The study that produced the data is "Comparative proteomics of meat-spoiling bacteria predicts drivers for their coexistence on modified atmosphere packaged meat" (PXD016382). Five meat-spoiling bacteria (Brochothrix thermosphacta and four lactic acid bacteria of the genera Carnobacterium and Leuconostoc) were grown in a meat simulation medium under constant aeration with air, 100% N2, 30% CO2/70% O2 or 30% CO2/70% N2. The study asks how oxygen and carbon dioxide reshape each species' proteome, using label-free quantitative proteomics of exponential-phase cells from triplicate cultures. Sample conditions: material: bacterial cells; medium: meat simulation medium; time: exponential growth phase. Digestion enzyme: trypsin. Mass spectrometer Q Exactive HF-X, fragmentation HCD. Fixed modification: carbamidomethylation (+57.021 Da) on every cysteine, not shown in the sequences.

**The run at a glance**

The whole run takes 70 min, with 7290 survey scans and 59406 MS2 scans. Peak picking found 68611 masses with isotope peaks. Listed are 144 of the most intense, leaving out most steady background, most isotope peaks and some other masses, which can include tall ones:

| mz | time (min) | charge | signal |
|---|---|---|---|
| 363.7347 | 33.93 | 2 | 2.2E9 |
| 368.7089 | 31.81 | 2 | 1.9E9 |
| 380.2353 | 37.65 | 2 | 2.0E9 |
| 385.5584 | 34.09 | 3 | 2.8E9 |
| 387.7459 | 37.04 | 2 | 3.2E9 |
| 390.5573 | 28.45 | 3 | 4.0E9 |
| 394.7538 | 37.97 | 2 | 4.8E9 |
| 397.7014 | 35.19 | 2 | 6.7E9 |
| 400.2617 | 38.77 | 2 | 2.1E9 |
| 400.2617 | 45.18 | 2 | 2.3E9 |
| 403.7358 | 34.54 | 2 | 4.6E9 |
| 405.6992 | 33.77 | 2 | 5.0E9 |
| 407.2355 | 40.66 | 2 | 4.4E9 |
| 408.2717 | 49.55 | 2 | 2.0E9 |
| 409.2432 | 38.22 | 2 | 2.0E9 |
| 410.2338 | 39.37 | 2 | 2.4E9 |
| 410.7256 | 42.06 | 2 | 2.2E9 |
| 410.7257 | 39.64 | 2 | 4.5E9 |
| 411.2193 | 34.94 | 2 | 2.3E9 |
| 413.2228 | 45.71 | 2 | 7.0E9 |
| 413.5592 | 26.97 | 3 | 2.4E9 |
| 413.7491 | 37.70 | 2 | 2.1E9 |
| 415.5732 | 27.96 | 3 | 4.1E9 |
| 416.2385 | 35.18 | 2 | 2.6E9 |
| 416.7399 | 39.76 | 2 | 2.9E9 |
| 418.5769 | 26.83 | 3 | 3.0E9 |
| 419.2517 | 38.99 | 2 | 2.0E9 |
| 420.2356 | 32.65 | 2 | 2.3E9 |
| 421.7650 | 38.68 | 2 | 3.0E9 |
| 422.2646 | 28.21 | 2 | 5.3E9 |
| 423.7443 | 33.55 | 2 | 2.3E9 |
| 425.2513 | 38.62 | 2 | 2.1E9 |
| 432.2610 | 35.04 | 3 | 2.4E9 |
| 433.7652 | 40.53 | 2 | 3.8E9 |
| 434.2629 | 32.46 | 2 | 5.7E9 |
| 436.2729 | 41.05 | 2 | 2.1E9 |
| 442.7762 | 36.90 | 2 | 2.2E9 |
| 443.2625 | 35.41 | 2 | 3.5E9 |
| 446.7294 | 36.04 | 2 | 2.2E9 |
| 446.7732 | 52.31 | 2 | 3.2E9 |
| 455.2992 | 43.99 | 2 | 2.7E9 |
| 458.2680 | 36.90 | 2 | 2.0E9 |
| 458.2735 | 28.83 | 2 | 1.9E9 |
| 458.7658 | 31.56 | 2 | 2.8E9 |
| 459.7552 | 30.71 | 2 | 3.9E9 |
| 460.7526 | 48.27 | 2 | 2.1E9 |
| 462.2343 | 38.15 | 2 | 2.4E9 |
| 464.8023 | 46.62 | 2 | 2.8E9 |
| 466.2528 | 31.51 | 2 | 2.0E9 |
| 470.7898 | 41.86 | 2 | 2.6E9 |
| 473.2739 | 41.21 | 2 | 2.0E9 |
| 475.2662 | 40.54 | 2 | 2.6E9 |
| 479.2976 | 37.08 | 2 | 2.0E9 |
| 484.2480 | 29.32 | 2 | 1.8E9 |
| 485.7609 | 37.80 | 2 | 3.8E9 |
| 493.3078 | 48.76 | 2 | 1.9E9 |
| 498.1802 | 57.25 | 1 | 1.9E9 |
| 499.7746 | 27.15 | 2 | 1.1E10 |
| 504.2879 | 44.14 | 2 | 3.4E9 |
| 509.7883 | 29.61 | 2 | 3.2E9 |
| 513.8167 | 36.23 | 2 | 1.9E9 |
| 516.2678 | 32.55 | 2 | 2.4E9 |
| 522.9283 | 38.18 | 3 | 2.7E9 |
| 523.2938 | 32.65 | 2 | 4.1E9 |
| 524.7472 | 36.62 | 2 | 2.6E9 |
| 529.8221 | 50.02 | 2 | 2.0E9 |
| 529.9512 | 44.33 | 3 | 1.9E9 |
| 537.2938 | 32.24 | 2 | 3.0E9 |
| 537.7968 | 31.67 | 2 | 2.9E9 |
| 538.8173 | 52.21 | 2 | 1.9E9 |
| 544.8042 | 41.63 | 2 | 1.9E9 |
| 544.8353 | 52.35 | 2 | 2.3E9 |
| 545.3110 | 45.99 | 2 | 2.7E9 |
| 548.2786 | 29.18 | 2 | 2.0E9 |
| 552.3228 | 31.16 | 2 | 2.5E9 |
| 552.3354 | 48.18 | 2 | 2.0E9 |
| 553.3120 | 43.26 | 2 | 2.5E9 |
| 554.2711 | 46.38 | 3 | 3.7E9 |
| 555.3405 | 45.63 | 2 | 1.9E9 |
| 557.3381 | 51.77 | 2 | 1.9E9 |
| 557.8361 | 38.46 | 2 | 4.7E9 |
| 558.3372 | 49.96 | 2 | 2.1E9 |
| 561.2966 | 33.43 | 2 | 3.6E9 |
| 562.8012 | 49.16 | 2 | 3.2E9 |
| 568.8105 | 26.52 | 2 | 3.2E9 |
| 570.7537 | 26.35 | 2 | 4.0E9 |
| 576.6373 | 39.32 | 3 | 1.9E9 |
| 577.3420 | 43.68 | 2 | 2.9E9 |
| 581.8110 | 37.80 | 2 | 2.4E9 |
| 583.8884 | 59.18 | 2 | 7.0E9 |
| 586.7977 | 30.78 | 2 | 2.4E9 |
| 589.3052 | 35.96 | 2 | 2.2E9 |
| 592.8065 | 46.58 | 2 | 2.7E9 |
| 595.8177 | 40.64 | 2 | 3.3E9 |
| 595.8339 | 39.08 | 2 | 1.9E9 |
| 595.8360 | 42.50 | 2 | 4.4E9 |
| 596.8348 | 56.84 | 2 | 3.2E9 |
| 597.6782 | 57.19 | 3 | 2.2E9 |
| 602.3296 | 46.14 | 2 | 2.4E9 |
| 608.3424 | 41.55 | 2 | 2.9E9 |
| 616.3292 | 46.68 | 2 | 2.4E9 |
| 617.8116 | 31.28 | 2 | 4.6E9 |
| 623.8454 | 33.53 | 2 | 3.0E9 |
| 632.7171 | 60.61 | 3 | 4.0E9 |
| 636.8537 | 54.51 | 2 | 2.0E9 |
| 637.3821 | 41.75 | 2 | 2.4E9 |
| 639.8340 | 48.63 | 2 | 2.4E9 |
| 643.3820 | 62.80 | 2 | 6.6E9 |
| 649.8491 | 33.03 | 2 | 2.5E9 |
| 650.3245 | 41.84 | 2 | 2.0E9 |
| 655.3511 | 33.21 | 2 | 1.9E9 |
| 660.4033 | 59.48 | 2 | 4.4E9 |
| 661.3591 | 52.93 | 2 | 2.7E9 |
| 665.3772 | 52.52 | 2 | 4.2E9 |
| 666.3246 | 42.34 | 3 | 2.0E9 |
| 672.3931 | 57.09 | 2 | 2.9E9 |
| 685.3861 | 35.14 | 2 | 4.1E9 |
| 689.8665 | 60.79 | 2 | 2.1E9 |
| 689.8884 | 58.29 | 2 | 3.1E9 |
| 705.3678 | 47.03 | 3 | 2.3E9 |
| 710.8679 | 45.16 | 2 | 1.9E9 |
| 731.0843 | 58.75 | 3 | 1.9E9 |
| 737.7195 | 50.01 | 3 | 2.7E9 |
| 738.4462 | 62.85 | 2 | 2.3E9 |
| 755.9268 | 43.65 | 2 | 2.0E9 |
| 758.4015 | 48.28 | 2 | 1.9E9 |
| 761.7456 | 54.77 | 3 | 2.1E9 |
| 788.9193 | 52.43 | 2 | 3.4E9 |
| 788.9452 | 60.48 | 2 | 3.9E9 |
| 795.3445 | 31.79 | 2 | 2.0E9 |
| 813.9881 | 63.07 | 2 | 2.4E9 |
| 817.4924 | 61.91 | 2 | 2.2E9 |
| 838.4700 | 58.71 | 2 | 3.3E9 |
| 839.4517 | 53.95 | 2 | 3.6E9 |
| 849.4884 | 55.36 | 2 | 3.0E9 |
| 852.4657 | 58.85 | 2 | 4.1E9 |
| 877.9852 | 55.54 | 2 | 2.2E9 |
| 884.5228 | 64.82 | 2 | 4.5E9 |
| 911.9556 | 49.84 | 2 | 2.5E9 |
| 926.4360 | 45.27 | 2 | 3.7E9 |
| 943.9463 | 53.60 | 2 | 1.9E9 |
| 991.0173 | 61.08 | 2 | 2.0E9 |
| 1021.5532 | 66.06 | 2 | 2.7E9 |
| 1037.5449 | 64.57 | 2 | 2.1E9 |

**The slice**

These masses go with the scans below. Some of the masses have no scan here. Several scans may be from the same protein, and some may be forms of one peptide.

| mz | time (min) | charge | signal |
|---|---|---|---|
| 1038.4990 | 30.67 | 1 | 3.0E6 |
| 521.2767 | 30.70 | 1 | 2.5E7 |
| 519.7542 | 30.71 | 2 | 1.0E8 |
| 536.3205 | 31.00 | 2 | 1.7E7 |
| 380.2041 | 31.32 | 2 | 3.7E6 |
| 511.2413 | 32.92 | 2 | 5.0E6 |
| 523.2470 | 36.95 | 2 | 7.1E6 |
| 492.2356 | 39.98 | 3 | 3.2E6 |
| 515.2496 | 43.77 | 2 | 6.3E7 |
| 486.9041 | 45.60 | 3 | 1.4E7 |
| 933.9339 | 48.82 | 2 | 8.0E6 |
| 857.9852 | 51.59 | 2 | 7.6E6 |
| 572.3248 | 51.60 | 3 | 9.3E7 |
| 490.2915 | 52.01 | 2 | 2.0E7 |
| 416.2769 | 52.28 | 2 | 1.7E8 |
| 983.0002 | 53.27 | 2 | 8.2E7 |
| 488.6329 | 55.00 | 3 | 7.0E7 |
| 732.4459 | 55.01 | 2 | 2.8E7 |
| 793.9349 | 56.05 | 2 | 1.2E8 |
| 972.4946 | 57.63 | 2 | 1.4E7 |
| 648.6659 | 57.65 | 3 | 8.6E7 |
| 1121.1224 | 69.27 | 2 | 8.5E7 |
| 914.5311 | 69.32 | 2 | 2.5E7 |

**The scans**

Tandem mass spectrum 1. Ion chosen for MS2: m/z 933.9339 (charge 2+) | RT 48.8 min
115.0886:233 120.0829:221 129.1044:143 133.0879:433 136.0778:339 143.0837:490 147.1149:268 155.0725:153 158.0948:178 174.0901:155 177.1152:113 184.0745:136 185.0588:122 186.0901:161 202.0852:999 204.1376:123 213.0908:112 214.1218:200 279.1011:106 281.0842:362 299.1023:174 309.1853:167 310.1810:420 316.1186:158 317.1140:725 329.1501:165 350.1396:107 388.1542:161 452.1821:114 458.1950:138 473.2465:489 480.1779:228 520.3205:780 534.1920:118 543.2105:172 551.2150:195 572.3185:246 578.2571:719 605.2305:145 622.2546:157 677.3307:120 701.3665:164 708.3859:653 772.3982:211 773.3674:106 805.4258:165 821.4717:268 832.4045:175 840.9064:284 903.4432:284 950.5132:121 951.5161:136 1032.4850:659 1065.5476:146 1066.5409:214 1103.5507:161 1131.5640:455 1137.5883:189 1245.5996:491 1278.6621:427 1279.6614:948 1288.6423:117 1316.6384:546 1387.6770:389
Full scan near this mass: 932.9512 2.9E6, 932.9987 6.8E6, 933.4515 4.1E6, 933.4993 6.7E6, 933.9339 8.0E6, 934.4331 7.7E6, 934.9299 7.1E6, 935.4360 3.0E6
Peaks accounted for:
| m/z | ion |
|---|---|
| 147.1149 | y1 +K |
| 310.1810 | y2 +Y |
| 473.2465 | y3 +Y |
| 572.3185 | y4 +V |
| 701.3665 | y5 +E |
| 772.3982 | y6 +A |
| 903.4432 | y7 +M |
| 1032.4850 | y8 +E |
| 1131.5640 | y9 +V |
| 1245.5996 | y10 +N |
| 1316.6384 | y11 +A |
| 1387.6770 | y12 +A |
| 202.0852 | b2 +NS |
| 317.1140 | b3 +D |
| 480.1779 | b4 +Y |
| 551.2150 | b5 +A |
| 622.2546 | b6 +A |
| 129.1044 | y1-H2O |
| 184.0745 | b2-H2O |
| 185.0588 | b2-NH3 |
| 299.1023 | b3-H2O |
| 534.1920 | b5-NH3 |
| 605.2305 | b6-NH3 |
| 174.0901 | a2 |
| 452.1821 | a4 |
| 115.0886 | AA-CO internal |
| 143.0837 | AA internal |
| 158.0948 | AN-CO internal |
| 186.0901 | AN internal |
| 214.1218 | NV internal |
| 279.1011 | DY internal |
| 350.1396 | DYA internal |
| 136.0778 | imm. Y |
Possible identities: {"NSDYAANVEMAEVYYK": "90%"}
Source protein: Proline--tRNA ligase (proS, A0A1D2LKE3)

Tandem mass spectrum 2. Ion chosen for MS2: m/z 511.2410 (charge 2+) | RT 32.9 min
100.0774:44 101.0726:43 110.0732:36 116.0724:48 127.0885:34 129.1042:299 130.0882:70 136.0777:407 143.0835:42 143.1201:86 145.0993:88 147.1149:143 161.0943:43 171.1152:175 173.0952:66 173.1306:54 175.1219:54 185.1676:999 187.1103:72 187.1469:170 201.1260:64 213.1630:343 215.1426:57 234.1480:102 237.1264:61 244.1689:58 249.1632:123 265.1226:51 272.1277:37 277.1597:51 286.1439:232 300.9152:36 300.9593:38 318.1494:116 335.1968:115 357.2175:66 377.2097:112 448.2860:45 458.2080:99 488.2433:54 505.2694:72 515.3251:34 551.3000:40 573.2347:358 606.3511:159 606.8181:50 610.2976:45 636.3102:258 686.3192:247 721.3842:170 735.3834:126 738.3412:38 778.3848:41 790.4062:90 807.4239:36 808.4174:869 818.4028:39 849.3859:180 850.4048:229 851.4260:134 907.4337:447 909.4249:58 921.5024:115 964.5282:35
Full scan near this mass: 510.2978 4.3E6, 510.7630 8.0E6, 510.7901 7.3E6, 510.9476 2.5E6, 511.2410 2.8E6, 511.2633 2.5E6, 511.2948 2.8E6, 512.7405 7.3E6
Peaks accounted for:
| m/z | ion |
|---|---|
| 175.1219 | y1 +R |
| 458.2080 | y4 +EN(-nh3)G |
| 573.2347 | y5 +D |
| 686.3192 | y6 +L |
| 849.3859 | y7 +Y |
| 173.0952 | b2 +AT |
| 318.1494 | b3-H2O |
| 145.0993 | a2 |
| 136.0777 | imm. Y |
Possible identities: {"ATYLDEN(-nh3)GR": "70%"}
Source protein: Proline--tRNA ligase (proS, A0A1D2LKE3), if the peptide is right

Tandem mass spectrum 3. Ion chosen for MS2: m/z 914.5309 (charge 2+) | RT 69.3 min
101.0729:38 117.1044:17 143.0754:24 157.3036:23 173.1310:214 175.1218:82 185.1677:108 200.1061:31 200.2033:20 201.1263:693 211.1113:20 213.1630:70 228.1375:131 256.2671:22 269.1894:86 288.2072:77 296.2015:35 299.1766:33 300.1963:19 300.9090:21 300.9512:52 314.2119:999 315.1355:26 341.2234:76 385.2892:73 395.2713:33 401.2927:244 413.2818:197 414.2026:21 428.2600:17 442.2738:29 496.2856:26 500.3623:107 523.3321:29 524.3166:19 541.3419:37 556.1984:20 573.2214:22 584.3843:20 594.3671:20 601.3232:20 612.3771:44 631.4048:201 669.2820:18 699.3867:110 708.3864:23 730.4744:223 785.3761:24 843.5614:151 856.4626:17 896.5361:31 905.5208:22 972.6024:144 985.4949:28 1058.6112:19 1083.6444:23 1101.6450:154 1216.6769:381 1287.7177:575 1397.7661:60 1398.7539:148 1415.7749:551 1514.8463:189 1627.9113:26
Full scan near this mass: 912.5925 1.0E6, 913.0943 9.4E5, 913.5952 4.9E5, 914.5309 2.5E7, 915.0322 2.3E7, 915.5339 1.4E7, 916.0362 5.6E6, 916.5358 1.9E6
Peaks accounted for:
| m/z | ion |
|---|---|
| 175.1218 | y1 +R |
| 288.2072 | y2 +L |
| 401.2927 | y3 +L |
| 500.3623 | y4 +V |
| 631.4048 | y5 +M |
| 730.4744 | y6 +V |
| 843.5614 | y7 +I |
| 972.6024 | y8 +E |
| 1101.6450 | y9 +E |
| 1216.6769 | y10 +D |
| 1287.7177 | y11 +A |
| 1415.7749 | y12 +Q |
| 708.3864 | y12++ |
| 1514.8463 | y13 +V |
| 201.1263 | b2 +SL |
| 314.2119 | b3 +L |
| 413.2818 | b4 +V |
| 541.3419 | b5 +Q |
| 612.3771 | b6 +A |
| 985.4949 | b9 +DEE |
| 1083.6444 | y9-H2O |
| 1397.7661 | y12-H2O |
| 1398.7539 | y12-NH3 |
| 699.3867 | y12-H2O++ |
| 296.2015 | b3-H2O |
| 395.2713 | b4-H2O |
| 523.3321 | b5-H2O |
| 524.3166 | b5-NH3 |
| 594.3671 | b6-H2O |
| 173.1310 | a2 |
| 385.2892 | a4 |
| 584.3843 | a6 |
| 905.5208 | precursor-H2O++ |
| 185.1677 | LV-CO internal |
| 200.1061 | QA internal |
| 213.1630 | LV internal |
| 228.1375 | VQ internal |
| 299.1766 | VQA internal |
| 315.1355 | QAD internal |
| 341.2234 | LVQ internal |
| 414.2026 | VQAD internal |
| 101.0729 | imm. Q |
Possible identities: {"SLLVQADEEIVMVLLR": "99%"}
Source protein: Proline--tRNA ligase (proS, A0A1D2LKE3)

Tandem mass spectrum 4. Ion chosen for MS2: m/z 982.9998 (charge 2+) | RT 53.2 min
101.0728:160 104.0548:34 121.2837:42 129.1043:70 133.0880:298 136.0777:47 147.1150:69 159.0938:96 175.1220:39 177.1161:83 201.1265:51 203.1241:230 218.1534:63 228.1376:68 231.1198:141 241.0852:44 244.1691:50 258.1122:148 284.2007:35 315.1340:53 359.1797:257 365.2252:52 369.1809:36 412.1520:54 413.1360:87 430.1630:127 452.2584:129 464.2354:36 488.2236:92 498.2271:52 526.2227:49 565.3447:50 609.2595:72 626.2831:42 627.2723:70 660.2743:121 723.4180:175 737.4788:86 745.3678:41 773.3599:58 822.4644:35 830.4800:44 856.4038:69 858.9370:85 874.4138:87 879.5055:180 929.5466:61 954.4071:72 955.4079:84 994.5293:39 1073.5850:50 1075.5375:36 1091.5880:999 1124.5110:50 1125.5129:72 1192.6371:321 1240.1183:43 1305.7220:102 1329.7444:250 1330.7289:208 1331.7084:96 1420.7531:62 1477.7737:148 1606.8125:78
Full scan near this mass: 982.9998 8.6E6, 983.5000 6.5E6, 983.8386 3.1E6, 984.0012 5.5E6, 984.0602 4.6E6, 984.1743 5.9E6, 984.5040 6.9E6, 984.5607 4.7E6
Peaks accounted for:
| m/z | ion |
|---|---|
| 147.1150 | y1 +K |
| 218.1534 | y2 +A |
| 365.2252 | y3 +F |
| 452.2584 | y4 +S |
| 565.3447 | y5 +L |
| 723.4180 | y7 +GT |
| 879.5055 | y9 +GV |
| 994.5293 | y10 +D |
| 1091.5880 | y11 +P |
| 1192.6371 | y12 +T |
| 1305.7220 | y13 +L |
| 1420.7531 | y14 +D |
| 1477.7737 | y15 +G |
| 1606.8125 | y16 +E |
| 231.1198 | b2 +MV |
| 359.1797 | b3 +Q |
| 488.2236 | b4 +E |
| 660.2743 | b6 +GD |
| 773.3599 | b7 +L |
| 874.4138 | b8 +T |
| 129.1043 | y1-H2O |
| 201.1265 | y2-NH3 |
| 1073.5850 | y11-H2O |
| 858.9370 | y17-H2O++ |
| 856.4038 | b8-H2O |
| 1125.5129 | b11-H2O |
| 203.1241 | a2 |
| 745.3678 | a7 |
| 228.1376 | VQ internal |
| 258.1122 | QE internal |
| 315.1340 | QEG internal |
| 369.1809 | PDGV internal |
| 430.1630 | QEGD internal |
| 101.0728 | imm. Q |
| 104.0548 | imm. M |
Possible identities: {"MVQEGDLTPDGVGTLSFAK": "99%"}
Source protein: Proline--tRNA ligase (proS, A0A1D2LKE3)

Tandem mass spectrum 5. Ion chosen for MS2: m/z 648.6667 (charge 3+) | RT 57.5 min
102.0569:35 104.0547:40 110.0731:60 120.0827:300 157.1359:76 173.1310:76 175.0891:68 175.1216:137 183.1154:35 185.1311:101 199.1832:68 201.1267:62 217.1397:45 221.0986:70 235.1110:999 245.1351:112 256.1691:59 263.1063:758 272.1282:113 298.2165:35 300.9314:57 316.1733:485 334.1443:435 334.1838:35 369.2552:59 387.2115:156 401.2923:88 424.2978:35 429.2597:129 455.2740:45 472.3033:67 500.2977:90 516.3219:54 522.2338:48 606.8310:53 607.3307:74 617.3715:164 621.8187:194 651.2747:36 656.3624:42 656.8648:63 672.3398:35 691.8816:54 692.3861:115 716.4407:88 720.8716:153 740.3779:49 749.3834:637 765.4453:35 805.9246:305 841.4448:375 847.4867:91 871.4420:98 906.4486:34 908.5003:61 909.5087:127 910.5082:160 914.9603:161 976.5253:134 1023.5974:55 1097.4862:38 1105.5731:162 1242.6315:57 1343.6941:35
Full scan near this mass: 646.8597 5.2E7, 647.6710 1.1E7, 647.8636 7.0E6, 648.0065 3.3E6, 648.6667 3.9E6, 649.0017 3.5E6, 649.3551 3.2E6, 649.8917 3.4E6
Peaks accounted for:
| m/z | ion |
|---|---|
| 175.1216 | y1 +R |
| 401.2923 | y3 +LL |
| 516.3219 | y4 +D |
| 617.3715 | y5 +T |
| 716.4407 | y6 +V |
| 847.4867 | y7 +M |
| 976.5253 | y8 +E |
| 1105.5731 | y9 +E |
| 1242.6315 | y10 +H |
| 621.8187 | y10++ |
| 672.3398 | y11++ +T |
| 720.8716 | y12++ +P |
| 749.3834 | y13++ +G |
| 805.9246 | y14++ +L |
| 841.4448 | y15++ +A |
| 263.1063 | b2 +DF |
| 334.1443 | b3 +A |
| 740.3779 | y13-H2O++ |
| 235.1110 | a2 |
| 157.1359 | AL-CO internal |
| 173.1310 | VT-CO internal |
| 183.1154 | VT-H2O internal |
| 185.1311 | AL internal |
| 201.1267 | VT internal |
| 102.0569 | imm. E |
| 104.0547 | imm. M |
| 110.0731 | imm. H |
| 120.0827 | imm. F |
Possible identities: {"DFALGPTHEEMVTDLLR": "99%"}
Source protein: Proline--tRNA ligase (proS, A0A1D2LKE3)

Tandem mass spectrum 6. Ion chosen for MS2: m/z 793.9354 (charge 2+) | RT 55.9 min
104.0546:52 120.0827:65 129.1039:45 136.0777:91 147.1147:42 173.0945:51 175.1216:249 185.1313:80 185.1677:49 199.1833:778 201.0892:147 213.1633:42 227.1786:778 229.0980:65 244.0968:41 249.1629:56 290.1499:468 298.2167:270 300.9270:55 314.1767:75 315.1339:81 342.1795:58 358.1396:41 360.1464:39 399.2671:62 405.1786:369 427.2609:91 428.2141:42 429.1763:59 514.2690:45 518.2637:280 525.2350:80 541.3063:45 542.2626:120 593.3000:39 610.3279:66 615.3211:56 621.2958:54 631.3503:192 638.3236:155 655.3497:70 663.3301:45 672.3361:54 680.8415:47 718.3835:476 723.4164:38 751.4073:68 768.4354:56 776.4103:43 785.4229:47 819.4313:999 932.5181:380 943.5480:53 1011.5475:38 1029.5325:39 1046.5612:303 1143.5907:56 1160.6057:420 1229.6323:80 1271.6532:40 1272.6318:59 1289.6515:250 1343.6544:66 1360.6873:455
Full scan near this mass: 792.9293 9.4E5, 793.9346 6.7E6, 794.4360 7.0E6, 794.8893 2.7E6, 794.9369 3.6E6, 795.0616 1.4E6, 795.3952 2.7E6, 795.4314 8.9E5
Peaks accounted for:
| m/z | ion |
|---|---|
| 175.1216 | y1 +R |
| 290.1499 | y2 +D |
| 405.1786 | y3 +D |
| 518.2637 | y4 +I |
| 631.3503 | y5 +L |
| 718.3835 | y6 +S |
| 819.4313 | y7 +T |
| 932.5181 | y8 +L |
| 1046.5612 | y9 +N |
| 1160.6057 | y10 +N |
| 1289.6515 | y11 +E |
| 1360.6873 | y12 +A |
| 680.8415 | y12++ |
| 227.1786 | b2 +LL |
| 298.2167 | b3 +A |
| 427.2609 | b4 +E |
| 541.3063 | b5 +N |
| 655.3497 | b6 +N |
| 768.4354 | b7 +L |
| 1029.5325 | y9-NH3 |
| 1272.6318 | y11-NH3 |
| 1343.6544 | y12-NH3 |
| 672.3361 | y12-NH3++ |
| 638.3236 | b6-NH3 |
| 751.4073 | b7-NH3 |
| 199.1833 | a2 |
| 399.2671 | a4 |
| 785.4229 | precursor-NH3++ |
| 173.0945 | AE-CO internal |
| 185.1313 | LA internal |
| 201.0892 | AE internal |
| 229.0980 | NN internal |
| 244.0968 | EN internal |
| 314.1767 | LAE internal |
| 315.1339 | AEN internal |
| 342.1795 | NNL internal |
| 358.1396 | ENN internal |
| 429.1763 | AENN internal |
Possible identities: {"LLAENNLTSLIDDR": "99%"}
Source protein: Proline--tRNA ligase (proS, A0A1D2LKE3)

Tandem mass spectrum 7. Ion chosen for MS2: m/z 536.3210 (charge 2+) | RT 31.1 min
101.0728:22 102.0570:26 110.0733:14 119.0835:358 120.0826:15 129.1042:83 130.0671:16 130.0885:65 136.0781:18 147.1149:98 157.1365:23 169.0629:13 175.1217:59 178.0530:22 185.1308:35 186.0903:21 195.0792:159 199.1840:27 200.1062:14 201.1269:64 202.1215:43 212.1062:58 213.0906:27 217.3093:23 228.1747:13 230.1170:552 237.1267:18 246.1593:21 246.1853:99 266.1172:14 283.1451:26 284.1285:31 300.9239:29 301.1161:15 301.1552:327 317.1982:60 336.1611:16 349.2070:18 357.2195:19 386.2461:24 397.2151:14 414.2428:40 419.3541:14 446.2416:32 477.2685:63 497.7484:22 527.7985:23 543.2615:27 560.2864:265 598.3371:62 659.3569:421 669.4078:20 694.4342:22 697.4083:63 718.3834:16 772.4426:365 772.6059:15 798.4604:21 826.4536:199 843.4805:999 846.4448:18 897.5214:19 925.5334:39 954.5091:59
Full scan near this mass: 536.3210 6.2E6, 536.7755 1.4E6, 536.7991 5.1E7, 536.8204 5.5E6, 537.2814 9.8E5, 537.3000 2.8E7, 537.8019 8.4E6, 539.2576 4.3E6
Peaks accounted for:
| m/z | ion |
|---|---|
| 147.1149 | y1 +K |
| 246.1853 | y2 +V |
| 598.3371 | b6 |
| 697.4083 | b7 +V |
| 349.2070 | b7++ |
| 826.4536 | b8 +E |
| 925.5334 | b9 +V |
| 129.1042 | y1-H2O |
| 130.0885 | y1-NH3 |
| 228.1747 | y2-H2O |
| 357.2195 | y3-H2O |
| 897.5214 | y9-H2O |
| 798.4604 | a8 |
| 102.0570 | imm. E |
Possible identities: {"RAAEGIVEVK": "90%"}
Source protein: Proline--tRNA ligase (proS, A0A1D2LKE3)
Likely interfering peptide: TQALVNEAAR [z=2] - y1 175.1217, b2 230.1170, y2 246.1593, b3 301.1552, y3 317.1982, b4 414.2428, y4 446.2416, y5 560.2864, y6 659.3569, y7 772.4426, y8 843.4805

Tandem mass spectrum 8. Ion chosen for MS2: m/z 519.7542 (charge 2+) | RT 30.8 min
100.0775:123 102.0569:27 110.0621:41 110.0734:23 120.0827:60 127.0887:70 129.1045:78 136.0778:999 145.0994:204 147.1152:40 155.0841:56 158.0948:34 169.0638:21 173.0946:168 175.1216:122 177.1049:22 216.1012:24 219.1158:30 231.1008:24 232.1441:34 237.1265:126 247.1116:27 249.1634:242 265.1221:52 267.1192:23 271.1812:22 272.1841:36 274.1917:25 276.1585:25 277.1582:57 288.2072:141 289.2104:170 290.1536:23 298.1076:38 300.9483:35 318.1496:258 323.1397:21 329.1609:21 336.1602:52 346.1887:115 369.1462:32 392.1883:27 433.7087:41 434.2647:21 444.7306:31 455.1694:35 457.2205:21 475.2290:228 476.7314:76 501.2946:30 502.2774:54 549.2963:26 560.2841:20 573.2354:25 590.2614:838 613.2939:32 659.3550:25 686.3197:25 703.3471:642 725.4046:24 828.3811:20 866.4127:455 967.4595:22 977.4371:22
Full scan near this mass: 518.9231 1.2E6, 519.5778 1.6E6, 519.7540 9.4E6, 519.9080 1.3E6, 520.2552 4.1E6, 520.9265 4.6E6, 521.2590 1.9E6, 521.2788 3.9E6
Peaks accounted for:
| m/z | ion |
|---|---|
| 175.1216 | y1 +R |
| 232.1441 | y2 +G |
| 346.1887 | y3 +N |
| 475.2290 | y4 +E |
| 590.2614 | y5 +D |
| 703.3471 | y6 +L |
| 866.4127 | y7 +Y |
| 433.7087 | y7++ |
| 967.4595 | y8 +T |
| 173.0946 | b2 +AT |
| 336.1602 | b3 +Y |
| 158.0948 | y1-NH3 |
| 329.1609 | y3-NH3 |
| 457.2205 | y4-H2O |
| 573.2354 | y5-NH3 |
| 686.3197 | y6-NH3 |
| 155.0841 | b2-H2O |
| 318.1496 | b3-H2O |
| 145.0994 | a2 |
| 237.1265 | TY-CO internal |
| 247.1116 | TY-H2O internal |
| 249.1634 | YL-CO internal |
| 265.1221 | TY internal |
| 277.1582 | YL internal |
| 392.1883 | YLD internal |
| 102.0569 | imm. E |
| 136.0778 | imm. Y |
Possible identities: {"ATYLDENGR": "99%"}
Source protein: Proline--tRNA ligase (proS, A0A1D2LKE3)

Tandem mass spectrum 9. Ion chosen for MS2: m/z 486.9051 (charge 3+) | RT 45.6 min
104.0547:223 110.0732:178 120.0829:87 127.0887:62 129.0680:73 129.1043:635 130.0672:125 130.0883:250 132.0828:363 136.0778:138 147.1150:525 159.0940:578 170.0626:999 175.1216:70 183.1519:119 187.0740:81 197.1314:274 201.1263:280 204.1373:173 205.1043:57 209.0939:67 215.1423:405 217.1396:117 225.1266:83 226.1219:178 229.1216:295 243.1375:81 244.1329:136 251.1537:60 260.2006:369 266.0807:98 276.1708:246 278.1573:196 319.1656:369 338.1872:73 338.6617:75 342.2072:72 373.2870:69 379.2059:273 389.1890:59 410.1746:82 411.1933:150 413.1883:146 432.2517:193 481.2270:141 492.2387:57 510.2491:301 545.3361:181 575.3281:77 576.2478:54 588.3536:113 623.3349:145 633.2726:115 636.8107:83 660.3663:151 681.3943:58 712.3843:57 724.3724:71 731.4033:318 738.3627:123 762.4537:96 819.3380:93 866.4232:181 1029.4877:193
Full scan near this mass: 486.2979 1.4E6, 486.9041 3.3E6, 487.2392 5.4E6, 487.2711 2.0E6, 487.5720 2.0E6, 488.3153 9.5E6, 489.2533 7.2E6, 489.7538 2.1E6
Peaks accounted for:
| m/z | ion |
|---|---|
| 147.1150 | y1 +K |
| 278.1573 | y2 +M |
| 379.2059 | y3 +T |
| 510.2491 | y4 +M |
| 623.3349 | y5 +L |
| 738.3627 | y6 +D |
| 866.4232 | y8 +GA |
| 1029.4877 | y9 +Y |
| 636.8107 | y11++ +DK |
| 129.1043 | y1-H2O |
| 130.0883 | y1-NH3 |
| 492.2387 | y4-H2O |
| 413.1883 | b3-NH3 |
| 576.2478 | b4-NH3 |
| 633.2726 | b5-NH3 |
| 819.3380 | b7-NH3 |
| 410.1746 | b7-NH3++ |
| 481.2270 | precursor-NH3+++ |
| 104.0547 | imm. M |
| 136.0778 | imm. Y |
| 159.0940 | imm. W |
Possible identities: {"WDKYGADLMTMK": "99%"}
Source protein: Proline--tRNA ligase (proS, A0A1D2LKE3)

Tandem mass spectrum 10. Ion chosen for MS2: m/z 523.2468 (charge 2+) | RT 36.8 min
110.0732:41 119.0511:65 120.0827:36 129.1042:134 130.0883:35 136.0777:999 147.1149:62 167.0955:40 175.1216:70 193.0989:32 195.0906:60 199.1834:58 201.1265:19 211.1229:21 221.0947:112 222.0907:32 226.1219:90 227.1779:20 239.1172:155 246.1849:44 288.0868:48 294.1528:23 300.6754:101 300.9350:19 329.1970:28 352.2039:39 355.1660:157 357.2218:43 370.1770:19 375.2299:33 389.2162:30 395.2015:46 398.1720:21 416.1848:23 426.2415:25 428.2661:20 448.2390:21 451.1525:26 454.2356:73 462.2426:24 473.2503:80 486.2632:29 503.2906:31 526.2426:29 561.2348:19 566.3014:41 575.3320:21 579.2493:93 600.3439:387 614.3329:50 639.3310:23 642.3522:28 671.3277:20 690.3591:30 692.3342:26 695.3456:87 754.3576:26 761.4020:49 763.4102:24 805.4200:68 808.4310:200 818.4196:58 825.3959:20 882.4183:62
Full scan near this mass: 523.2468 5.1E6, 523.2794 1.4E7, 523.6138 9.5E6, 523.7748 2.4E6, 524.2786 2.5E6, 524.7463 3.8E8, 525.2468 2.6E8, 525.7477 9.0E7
Peaks accounted for:
| m/z | ion |
|---|---|
| 147.1149 | y1 +K |
| 294.1528 | y2 +M(ox) |
| 395.2015 | y3 +T |
| 526.2426 | y4 +M |
| 639.3310 | y5 +L |
| 754.3576 | y6 +D |
| 825.3959 | y7 +A |
| 882.4183 | y8 +G |
| 221.0947 | b2 +YG |
| 129.1042 | y1-H2O |
| 130.0883 | y1-NH3 |
| 462.2426 | y4-CH4SO |
| 575.3320 | y5-CH4SO |
| 690.3591 | y6-CH4SO |
| 761.4020 | y7-CH4SO |
| 818.4196 | y8-CH4SO |
| 193.0989 | a2 |
| 136.0777 | imm. Y |
Possible identities: {"YGADLMTM(ox)K": "99%"}
Source protein: Proline--tRNA ligase (proS, A0A1D2LKE3)

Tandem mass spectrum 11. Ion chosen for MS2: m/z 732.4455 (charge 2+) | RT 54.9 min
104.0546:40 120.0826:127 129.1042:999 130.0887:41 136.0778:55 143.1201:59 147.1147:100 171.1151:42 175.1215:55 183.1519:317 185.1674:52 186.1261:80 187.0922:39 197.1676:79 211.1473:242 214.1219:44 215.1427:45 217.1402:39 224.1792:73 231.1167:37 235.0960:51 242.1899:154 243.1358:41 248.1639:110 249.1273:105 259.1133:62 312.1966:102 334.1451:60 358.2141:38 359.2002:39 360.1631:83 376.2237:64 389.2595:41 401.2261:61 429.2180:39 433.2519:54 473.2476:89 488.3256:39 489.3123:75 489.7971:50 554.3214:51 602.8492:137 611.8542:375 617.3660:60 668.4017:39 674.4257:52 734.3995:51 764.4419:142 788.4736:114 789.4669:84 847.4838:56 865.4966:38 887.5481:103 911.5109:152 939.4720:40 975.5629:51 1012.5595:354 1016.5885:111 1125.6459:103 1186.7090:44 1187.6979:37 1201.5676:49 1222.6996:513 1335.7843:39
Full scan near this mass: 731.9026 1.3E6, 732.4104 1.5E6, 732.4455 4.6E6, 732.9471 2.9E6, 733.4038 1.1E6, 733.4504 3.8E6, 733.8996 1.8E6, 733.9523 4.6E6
Peaks accounted for:
| m/z | ion |
|---|---|
| 147.1147 | y1 +K |
| 248.1639 | y2 +T |
| 376.2237 | y3 +Q |
| 489.3123 | y4 +I |
| 617.3660 | y5 +Q |
| 764.4419 | y6 +F |
| 911.5109 | y7 +F |
| 1012.5595 | y8 +T |
| 1125.6459 | y9 +L |
| 1222.6996 | y10 +P |
| 611.8542 | y10++ |
| 1335.7843 | y11 +L |
| 668.4017 | y11++ |
| 242.1899 | b2 +KL |
| 129.1042 | y1-H2O |
| 130.0887 | y1-NH3 |
| 358.2141 | y3-H2O |
| 359.2002 | y3-NH3 |
| 554.3214 | y9-H2O++ |
| 602.8492 | y10-H2O++ |
| 224.1792 | b2-H2O |
| 183.1519 | LP-CO internal |
| 211.1473 | LP internal |
| 215.1427 | LT internal |
| 231.1167 | TF-H2O internal |
| 249.1273 | TF internal |
| 312.1966 | PLT internal |
| 734.3995 | PLTFFQ internal |
| 120.0826 | imm. F |
Possible identities: {"KLPLTFFQIQTK": "99%"}
Source protein: Proline--tRNA ligase (proS, A0A1D2LKE3)
Likely interfering peptide: EFGLEVNSVVITR [z=2] - y1 175.1215, b3 334.1451, y4 488.3256, y6 674.4257, y7 788.4736, y8 887.5481, y9 1016.5885

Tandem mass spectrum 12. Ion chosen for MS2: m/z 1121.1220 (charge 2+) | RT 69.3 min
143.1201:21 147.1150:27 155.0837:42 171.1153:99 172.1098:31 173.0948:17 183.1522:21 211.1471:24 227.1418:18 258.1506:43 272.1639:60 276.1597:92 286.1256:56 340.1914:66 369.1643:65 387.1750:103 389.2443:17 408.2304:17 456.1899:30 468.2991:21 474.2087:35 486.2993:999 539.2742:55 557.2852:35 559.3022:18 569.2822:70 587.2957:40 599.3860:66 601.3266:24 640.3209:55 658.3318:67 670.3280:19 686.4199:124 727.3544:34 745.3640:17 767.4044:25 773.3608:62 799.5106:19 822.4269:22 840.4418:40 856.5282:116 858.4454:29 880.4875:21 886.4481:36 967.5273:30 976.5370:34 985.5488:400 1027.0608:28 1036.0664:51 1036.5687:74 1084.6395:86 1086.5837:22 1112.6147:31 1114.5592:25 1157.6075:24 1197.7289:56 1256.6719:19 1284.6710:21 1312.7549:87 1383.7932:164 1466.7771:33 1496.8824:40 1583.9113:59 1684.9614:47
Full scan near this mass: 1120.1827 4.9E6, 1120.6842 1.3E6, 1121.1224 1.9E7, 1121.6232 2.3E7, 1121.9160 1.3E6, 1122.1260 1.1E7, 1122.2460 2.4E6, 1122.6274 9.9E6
Peaks accounted for:
| m/z | ion |
|---|---|
| 147.1150 | y1 +K |
| 276.1597 | y2 +E |
| 389.2443 | y3 +I |
| 486.2993 | y4 +P |
| 599.3860 | y5 +I |
| 686.4199 | y6 +S |
| 799.5106 | y7 +L |
| 856.5282 | y8 +G |
| 1084.6395 | y10 +VE |
| 1197.7289 | y11 +L |
| 1312.7549 | y12 +D |
| 1383.7932 | y13 +A |
| 1496.8824 | y14 +I |
| 1583.9113 | y15 +S |
| 1684.9614 | y16 +T |
| 985.5488 | y19++ +PGM |
| 1036.0664 | y20++ +T |
| 171.1153 | b2 +VA |
| 272.1639 | b3 +T |
| 557.2852 | b6 +PGM |
| 658.3318 | b7 +T |
| 745.3640 | b8 +S |
| 858.4454 | b9 +I |
| 1157.6075 | b12 +ADL |
| 1256.6719 | b13 +V |
| 258.1506 | y2-H2O |
| 976.5370 | y19-H2O++ |
| 1027.0608 | y20-H2O++ |
| 408.2304 | b5-H2O |
| 539.2742 | b6-H2O |
| 640.3209 | b7-H2O |
| 727.3544 | b8-H2O |
| 840.4418 | b9-H2O |
| 143.1201 | a2 |
| 1112.6147 | precursor-NH3++ |
| 155.0837 | PG internal |
| 173.0948 | AT internal |
| 183.1522 | IP-CO internal |
| 211.1471 | IP internal |
| 286.1256 | PGM internal |
| 340.1914 | PIE internal |
| 387.1750 | TPGM internal |
| 474.2087 | PGMTS internal |
| 587.2957 | PGMTSI internal |
| 1036.5687 | y20++ iso1 |
Possible identities: {"VATPGMTSIADLVEGLSIPIEK": "99%"}
Source protein: Proline--tRNA ligase (proS, A0A1D2LKE3)

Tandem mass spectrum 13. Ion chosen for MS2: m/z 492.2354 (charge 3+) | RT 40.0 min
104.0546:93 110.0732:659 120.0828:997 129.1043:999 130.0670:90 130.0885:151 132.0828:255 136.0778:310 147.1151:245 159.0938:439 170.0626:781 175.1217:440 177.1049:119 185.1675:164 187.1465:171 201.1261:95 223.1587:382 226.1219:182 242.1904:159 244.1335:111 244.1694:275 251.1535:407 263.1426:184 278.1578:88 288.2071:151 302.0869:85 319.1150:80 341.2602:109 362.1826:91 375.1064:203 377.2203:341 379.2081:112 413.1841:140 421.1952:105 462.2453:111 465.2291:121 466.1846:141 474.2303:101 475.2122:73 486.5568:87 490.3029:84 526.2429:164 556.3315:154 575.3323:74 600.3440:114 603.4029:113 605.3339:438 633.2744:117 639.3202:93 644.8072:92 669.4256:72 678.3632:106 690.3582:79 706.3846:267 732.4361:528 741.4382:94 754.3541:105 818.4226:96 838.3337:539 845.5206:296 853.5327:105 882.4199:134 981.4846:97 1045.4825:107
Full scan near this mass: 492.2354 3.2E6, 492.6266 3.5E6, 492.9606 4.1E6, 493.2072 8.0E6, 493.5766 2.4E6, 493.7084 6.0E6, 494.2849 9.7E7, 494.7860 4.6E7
Relative to scan 9, the neutral mass is about 15.99 Da heavier. Shared peaks include scan 9's y1, y2 and y3. Moved by the same mass: scan 9's y4 to 526.2429, y5 to 639.3202, y6 to 754.3541, y8 to 882.4199, y9 to 1045.4825.
Peaks accounted for:
| m/z | ion |
|---|---|
| 147.1151 | y1 +K |
| 278.1578 | y2 +M |
| 379.2081 | y3 +T |
| 526.2429 | y4 +M(ox) |
| 639.3202 | y5 +L |
| 754.3541 | y6 +D |
| 882.4199 | y8 +GA |
| 1045.4825 | y9 +Y |
| 644.8072 | y11++ +DK |
| 129.1043 | y1-H2O |
| 130.0885 | y1-NH3 |
| 362.1826 | y3-NH3 |
| 462.2453 | y4-CH4SO |
| 575.3323 | y5-CH4SO |
| 690.3582 | y6-CH4SO |
| 818.4226 | y8-CH4SO |
| 981.4846 | y9-CH4SO |
| 413.1841 | b3-NH3 |
| 633.2744 | b5-NH3 |
| 486.5568 | precursor-NH3+++ |
| 104.0546 | imm. M |
| 136.0778 | imm. Y |
| 159.0938 | imm. W |
Possible identities: {"WDKYGADLM(ox)TMK": "98%"}
Source protein: Proline--tRNA ligase (proS, A0A1D2LKE3)

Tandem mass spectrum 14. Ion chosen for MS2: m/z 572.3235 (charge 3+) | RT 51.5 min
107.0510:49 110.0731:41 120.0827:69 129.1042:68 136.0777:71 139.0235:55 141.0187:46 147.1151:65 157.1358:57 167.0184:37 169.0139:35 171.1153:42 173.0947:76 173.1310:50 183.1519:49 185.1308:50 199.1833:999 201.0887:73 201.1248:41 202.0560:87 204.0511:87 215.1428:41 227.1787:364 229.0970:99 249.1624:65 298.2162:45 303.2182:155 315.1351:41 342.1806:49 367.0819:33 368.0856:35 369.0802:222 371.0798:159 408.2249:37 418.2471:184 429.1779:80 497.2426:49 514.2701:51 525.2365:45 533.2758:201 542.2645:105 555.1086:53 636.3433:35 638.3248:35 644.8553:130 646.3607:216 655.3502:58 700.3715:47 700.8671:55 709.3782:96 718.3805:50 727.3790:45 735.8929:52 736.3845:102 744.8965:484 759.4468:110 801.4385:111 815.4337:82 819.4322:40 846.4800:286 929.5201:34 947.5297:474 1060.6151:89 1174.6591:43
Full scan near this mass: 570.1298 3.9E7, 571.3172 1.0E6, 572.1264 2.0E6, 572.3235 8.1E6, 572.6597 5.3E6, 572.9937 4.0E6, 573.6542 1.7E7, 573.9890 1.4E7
Relative to scan 6, the neutral mass is about 128.09 Da heavier. Recurring here: scan 6's b2, b3 and b6. Shifted by that mass: that scan's y1 to 303.2182 (y2 here), y2 to 418.2471 (y3 here), y3 to 533.2758 (y4 here), y4 to 646.3607 (y5 here), y5 to 759.4468 (y6 here).
Peaks accounted for:
| m/z | ion |
|---|---|
| 147.1151 | y1 +K |
| 303.2182 | y2 +R |
| 418.2471 | y3 +D |
| 533.2758 | y4 +D |
| 646.3607 | y5 +I |
| 759.4468 | y6 +L |
| 846.4800 | y7 +S |
| 947.5297 | y8 +T |
| 1060.6151 | y9 +L |
| 1174.6591 | y10 +N |
| 644.8553 | y11++ +N |
| 709.3782 | y12++ +E |
| 744.8965 | y13++ +A |
| 801.4385 | y14++ +L |
| 227.1787 | b2 +LL |
| 298.2162 | b3 +A |
| 655.3502 | b6 +ENN |
| 129.1042 | y1-H2O |
| 929.5201 | y8-H2O |
| 636.3433 | y11-NH3++ |
| 700.3715 | y12-H2O++ |
| 700.8671 | y12-NH3++ |
| 735.8929 | y13-H2O++ |
| 736.3845 | y13-NH3++ |
| 638.3248 | b6-NH3 |
| 199.1833 | a2 |
| 157.1358 | LA-CO internal |
| 173.0947 | AE-CO internal |
| 173.1310 | SL-CO internal |
| 185.1308 | LA internal |
| 201.0887 | AE internal |
| 201.1248 | SL internal |
| 215.1428 | LT internal |
| 229.0970 | NN internal |
| 315.1351 | AEN internal |
| 342.1806 | NNL internal |
| 429.1779 | AENN internal |
Possible identities: {"LLAENNLTSLIDDRK": "99%"}
Source protein: Proline--tRNA ligase (proS, A0A1D2LKE3)

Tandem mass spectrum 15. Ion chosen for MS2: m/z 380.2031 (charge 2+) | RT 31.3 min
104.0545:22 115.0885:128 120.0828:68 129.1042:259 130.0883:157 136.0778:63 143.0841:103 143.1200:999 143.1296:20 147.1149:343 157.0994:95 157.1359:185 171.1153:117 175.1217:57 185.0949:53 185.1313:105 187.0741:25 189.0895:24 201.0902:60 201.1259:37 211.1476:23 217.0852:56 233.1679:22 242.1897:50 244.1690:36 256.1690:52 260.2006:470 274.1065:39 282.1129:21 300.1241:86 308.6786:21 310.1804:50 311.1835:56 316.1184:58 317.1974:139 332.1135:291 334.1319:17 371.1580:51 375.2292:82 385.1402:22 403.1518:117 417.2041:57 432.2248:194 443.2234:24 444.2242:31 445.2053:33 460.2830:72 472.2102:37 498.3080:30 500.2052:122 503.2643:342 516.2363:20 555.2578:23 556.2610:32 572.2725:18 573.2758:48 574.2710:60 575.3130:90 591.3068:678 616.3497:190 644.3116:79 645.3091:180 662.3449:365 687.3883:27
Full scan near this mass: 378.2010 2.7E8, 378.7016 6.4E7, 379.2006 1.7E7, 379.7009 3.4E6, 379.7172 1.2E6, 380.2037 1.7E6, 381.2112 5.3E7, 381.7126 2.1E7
Peaks accounted for:
| m/z | ion |
|---|---|
| 147.1149 | y1 +K |
| 260.2006 | y2 +I |
| 460.2830 | y4 +AE |
| 575.3130 | y5 +D |
| 662.3449 | y6 +S |
| 185.0949 | b2 +PS |
| 300.1241 | b3 +D |
| 371.1580 | b4 +A |
| 500.2052 | b5 +E |
| 129.1042 | y1-H2O |
| 130.0883 | y1-NH3 |
| 242.1897 | y2-H2O |
| 282.1129 | b3-H2O |
| 157.0994 | a2 |
| 472.2102 | a5 |
| 274.1065 | SDA internal |
| 316.1184 | DAE internal |
| 403.1518 | SDAE internal |
Possible identities: {"PSDAEIK": "99%"}
Source protein: Proline--tRNA ligase (proS, A0A1D2LKE3)

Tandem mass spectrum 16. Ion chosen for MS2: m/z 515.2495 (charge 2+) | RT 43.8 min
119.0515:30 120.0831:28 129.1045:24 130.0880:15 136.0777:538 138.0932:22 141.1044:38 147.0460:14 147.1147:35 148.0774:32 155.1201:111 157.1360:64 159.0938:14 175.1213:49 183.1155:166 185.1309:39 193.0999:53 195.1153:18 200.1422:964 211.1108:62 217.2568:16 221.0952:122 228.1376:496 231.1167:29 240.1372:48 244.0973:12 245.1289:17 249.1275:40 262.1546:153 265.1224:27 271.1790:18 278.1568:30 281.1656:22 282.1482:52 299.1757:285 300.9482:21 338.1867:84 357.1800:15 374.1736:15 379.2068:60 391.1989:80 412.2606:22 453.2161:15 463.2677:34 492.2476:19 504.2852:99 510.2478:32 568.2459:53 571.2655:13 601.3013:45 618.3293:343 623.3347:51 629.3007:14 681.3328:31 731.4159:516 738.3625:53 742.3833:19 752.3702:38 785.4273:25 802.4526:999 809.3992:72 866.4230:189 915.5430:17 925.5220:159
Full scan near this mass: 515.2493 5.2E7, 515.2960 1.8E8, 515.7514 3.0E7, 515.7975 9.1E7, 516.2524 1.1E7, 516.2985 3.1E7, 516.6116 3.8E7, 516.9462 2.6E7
Against scan 10, this peptide measures about 15.99 Da lighter. Recurring here: scan 10's b2 and y1. Shifted by that mass: scan 10's y2 to 278.1568, y3 to 379.2068, y4 to 510.2478, y5 to 623.3347, y6 to 738.3625.
Peaks accounted for:
| m/z | ion |
|---|---|
| 147.1147 | y1 +K |
| 278.1568 | y2 +M |
| 379.2068 | y3 +T |
| 510.2478 | y4 +M |
| 623.3347 | y5 +L |
| 738.3625 | y6 +D |
| 809.3992 | y7 +A |
| 866.4230 | y8 +G |
| 221.0952 | b2 +YG |
| 129.1045 | y1-H2O |
| 130.0880 | y1-NH3 |
| 193.0999 | a2 |
| 136.0777 | imm. Y |
Possible identities: {"YGADLMTMK": "99%"}
Source protein: Proline--tRNA ligase (proS, A0A1D2LKE3)
Likely interfering peptide: NLALNIESR [z=2] - y1 175.1213, b2 228.1376, y2 262.1546, b3 299.1757, y3 391.1989, b4 412.2606, y4 504.2852, y5 618.3293, y6 731.4159, y7 802.4526, y8 915.5430

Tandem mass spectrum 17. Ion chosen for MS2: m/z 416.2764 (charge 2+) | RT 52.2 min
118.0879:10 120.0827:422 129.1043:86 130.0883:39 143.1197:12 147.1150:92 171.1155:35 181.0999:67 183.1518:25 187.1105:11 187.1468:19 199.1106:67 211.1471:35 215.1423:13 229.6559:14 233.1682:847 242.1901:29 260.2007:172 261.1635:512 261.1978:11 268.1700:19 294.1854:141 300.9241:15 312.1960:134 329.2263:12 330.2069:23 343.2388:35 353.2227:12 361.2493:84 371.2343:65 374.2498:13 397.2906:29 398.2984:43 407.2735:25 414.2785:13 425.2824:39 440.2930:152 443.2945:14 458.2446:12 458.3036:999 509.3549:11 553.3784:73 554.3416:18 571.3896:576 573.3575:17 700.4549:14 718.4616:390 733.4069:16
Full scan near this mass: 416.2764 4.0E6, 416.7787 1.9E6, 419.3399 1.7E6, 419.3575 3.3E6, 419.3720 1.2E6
Peaks accounted for:
| m/z | ion |
|---|---|
| 147.1150 | y1 +K |
| 260.2007 | y2 +L |
| 361.2493 | y3 +T |
| 458.3036 | y4 +P |
| 229.6559 | y4++ |
| 571.3896 | y5 +I |
| 718.4616 | y6 +F |
| 261.1635 | b2 +IF |
| 374.2498 | b3 +I |
| 129.1043 | y1-H2O |
| 130.0883 | y1-NH3 |
| 242.1901 | y2-H2O |
| 343.2388 | y3-H2O |
| 440.2930 | y4-H2O |
| 553.3784 | y5-H2O |
| 700.4549 | y6-H2O |
| 554.3416 | b5-H2O |
| 233.1682 | a2 |
| 407.2735 | precursor-H2O++ |
| 171.1155 | PT-CO internal |
| 181.0999 | PT-H2O internal |
| 183.1518 | IP-CO internal |
| 187.1468 | TL-CO internal |
| 199.1106 | PT internal |
| 211.1471 | IP internal |
| 215.1423 | TL internal |
| 294.1854 | IPT-H2O internal |
| 312.1960 | IPT internal |
| 425.2824 | IPTL internal |
| 120.0827 | imm. F |
Possible identities: {"IFIPTLK": "99%"}
Source protein: Proline--tRNA ligase (proS, A0A1D2LKE3)

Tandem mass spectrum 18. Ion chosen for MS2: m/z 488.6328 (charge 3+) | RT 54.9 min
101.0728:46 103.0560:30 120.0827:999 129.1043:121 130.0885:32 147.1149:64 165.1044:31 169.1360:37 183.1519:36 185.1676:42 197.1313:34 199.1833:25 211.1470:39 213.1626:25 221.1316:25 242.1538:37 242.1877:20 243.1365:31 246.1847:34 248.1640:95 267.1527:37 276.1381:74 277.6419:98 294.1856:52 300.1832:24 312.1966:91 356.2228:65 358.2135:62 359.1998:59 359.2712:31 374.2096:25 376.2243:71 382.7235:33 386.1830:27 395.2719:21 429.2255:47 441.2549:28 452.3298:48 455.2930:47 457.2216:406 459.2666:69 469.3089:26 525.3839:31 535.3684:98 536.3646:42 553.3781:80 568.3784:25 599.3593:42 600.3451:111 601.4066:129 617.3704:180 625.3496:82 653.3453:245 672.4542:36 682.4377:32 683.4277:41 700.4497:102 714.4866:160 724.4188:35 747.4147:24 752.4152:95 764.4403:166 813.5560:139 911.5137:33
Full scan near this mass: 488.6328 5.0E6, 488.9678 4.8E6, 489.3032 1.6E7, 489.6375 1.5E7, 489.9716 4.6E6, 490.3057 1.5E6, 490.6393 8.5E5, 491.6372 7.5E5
Same neutral mass as scan 11, in a different charge state and at about the same time. The peaks in common include scan 11's b2, y1, y2, y3, y5, y6 and y7.
Peaks accounted for:
| m/z | ion |
|---|---|
| 147.1149 | y1 +K |
| 248.1640 | y2 +T |
| 376.2243 | y3 +Q |
| 617.3704 | y5 +QI |
| 764.4403 | y6 +F |
| 382.7235 | y6++ |
| 911.5137 | y7 +F |
| 242.1877 | b2 +KL |
| 452.3298 | b4 +PL |
| 553.3781 | b5 +T |
| 700.4497 | b6 +F |
| 129.1043 | y1-H2O |
| 130.0885 | y1-NH3 |
| 358.2135 | y3-H2O |
| 359.1998 | y3-NH3 |
| 599.3593 | y5-H2O |
| 600.3451 | y5-NH3 |
| 300.1832 | y5-H2O++ |
| 747.4147 | y6-NH3 |
| 374.2096 | y6-NH3++ |
| 535.3684 | b5-H2O |
| 682.4377 | b6-H2O |
| 683.4277 | b6-NH3 |
| 525.3839 | a5 |
| 672.4542 | a6 |
| 183.1519 | LP-CO internal |
| 211.1470 | LP internal |
| 242.1538 | QI internal |
| 276.1381 | FQ internal |
| 294.1856 | PLT-H2O internal |
| 312.1966 | PLT internal |
| 459.2666 | PLTF internal |
| 101.0728 | imm. Q |
| 120.0827 | imm. F |
Possible identities: {"KLPLTFFQIQTK": "99%"}
Source protein: Proline--tRNA ligase (proS, A0A1D2LKE3)
Likely interfering peptide: RGDGAPVVIIELVK [z=3] - y2 246.1847, y3 359.2712, b4 386.1830, b5 457.2216, b7 653.3453, y6 714.4866, b8 752.4152, y7 813.5560

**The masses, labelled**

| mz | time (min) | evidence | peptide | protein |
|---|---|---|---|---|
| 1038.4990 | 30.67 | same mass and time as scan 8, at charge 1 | ATYLDENGR | proS |
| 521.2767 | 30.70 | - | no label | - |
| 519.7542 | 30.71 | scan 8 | ATYLDENGR | proS |
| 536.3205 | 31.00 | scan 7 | RAAEGIVEVK | proS |
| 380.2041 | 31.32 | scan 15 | PSDAEIK | proS |
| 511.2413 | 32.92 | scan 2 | ATYLDEN(-nh3)GR (uncertain) | proS, if the peptide is right |
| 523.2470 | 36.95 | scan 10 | YGADLMTM(ox)K | proS |
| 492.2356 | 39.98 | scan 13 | WDKYGADLM(ox)TMK | proS |
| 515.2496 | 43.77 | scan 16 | YGADLMTMK | proS |
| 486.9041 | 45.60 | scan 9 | WDKYGADLMTMK | proS |
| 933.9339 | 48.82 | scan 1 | NSDYAANVEMAEVYYK | proS |
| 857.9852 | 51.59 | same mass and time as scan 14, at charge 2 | LLAENNLTSLIDDRK | proS |
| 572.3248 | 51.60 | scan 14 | LLAENNLTSLIDDRK | proS |
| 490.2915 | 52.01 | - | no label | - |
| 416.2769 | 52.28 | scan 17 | IFIPTLK | proS |
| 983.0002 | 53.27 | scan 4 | MVQEGDLTPDGVGTLSFAK | proS |
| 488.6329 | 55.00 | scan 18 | KLPLTFFQIQTK | proS |
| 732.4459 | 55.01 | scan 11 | KLPLTFFQIQTK | proS |
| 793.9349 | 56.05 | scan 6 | LLAENNLTSLIDDR | proS |
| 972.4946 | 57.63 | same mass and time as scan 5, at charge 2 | DFALGPTHEEMVTDLLR | proS |
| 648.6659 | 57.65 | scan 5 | DFALGPTHEEMVTDLLR | proS |
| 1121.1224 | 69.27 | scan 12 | VATPGMTSIADLVEGLSIPIEK | proS |
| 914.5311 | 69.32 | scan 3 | SLLVQADEEIVMVLLR | proS |

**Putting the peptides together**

- Scans 1, 3, 4, 5, 6, 7, 8, 9, 10, 11, 12, 13, 14, 15, 16, 17 and 18: 14 peptides of Proline--tRNA ligase (proS, A0A1D2LKE3). These scans cover residues 6-12, 15-21, 86-97, 103-119, 127-138, 226-241, 255-276, 280-295, 386-404, 424-432, 495-509 and 533-542 of its 566 residues. Scan 2 may belong here too.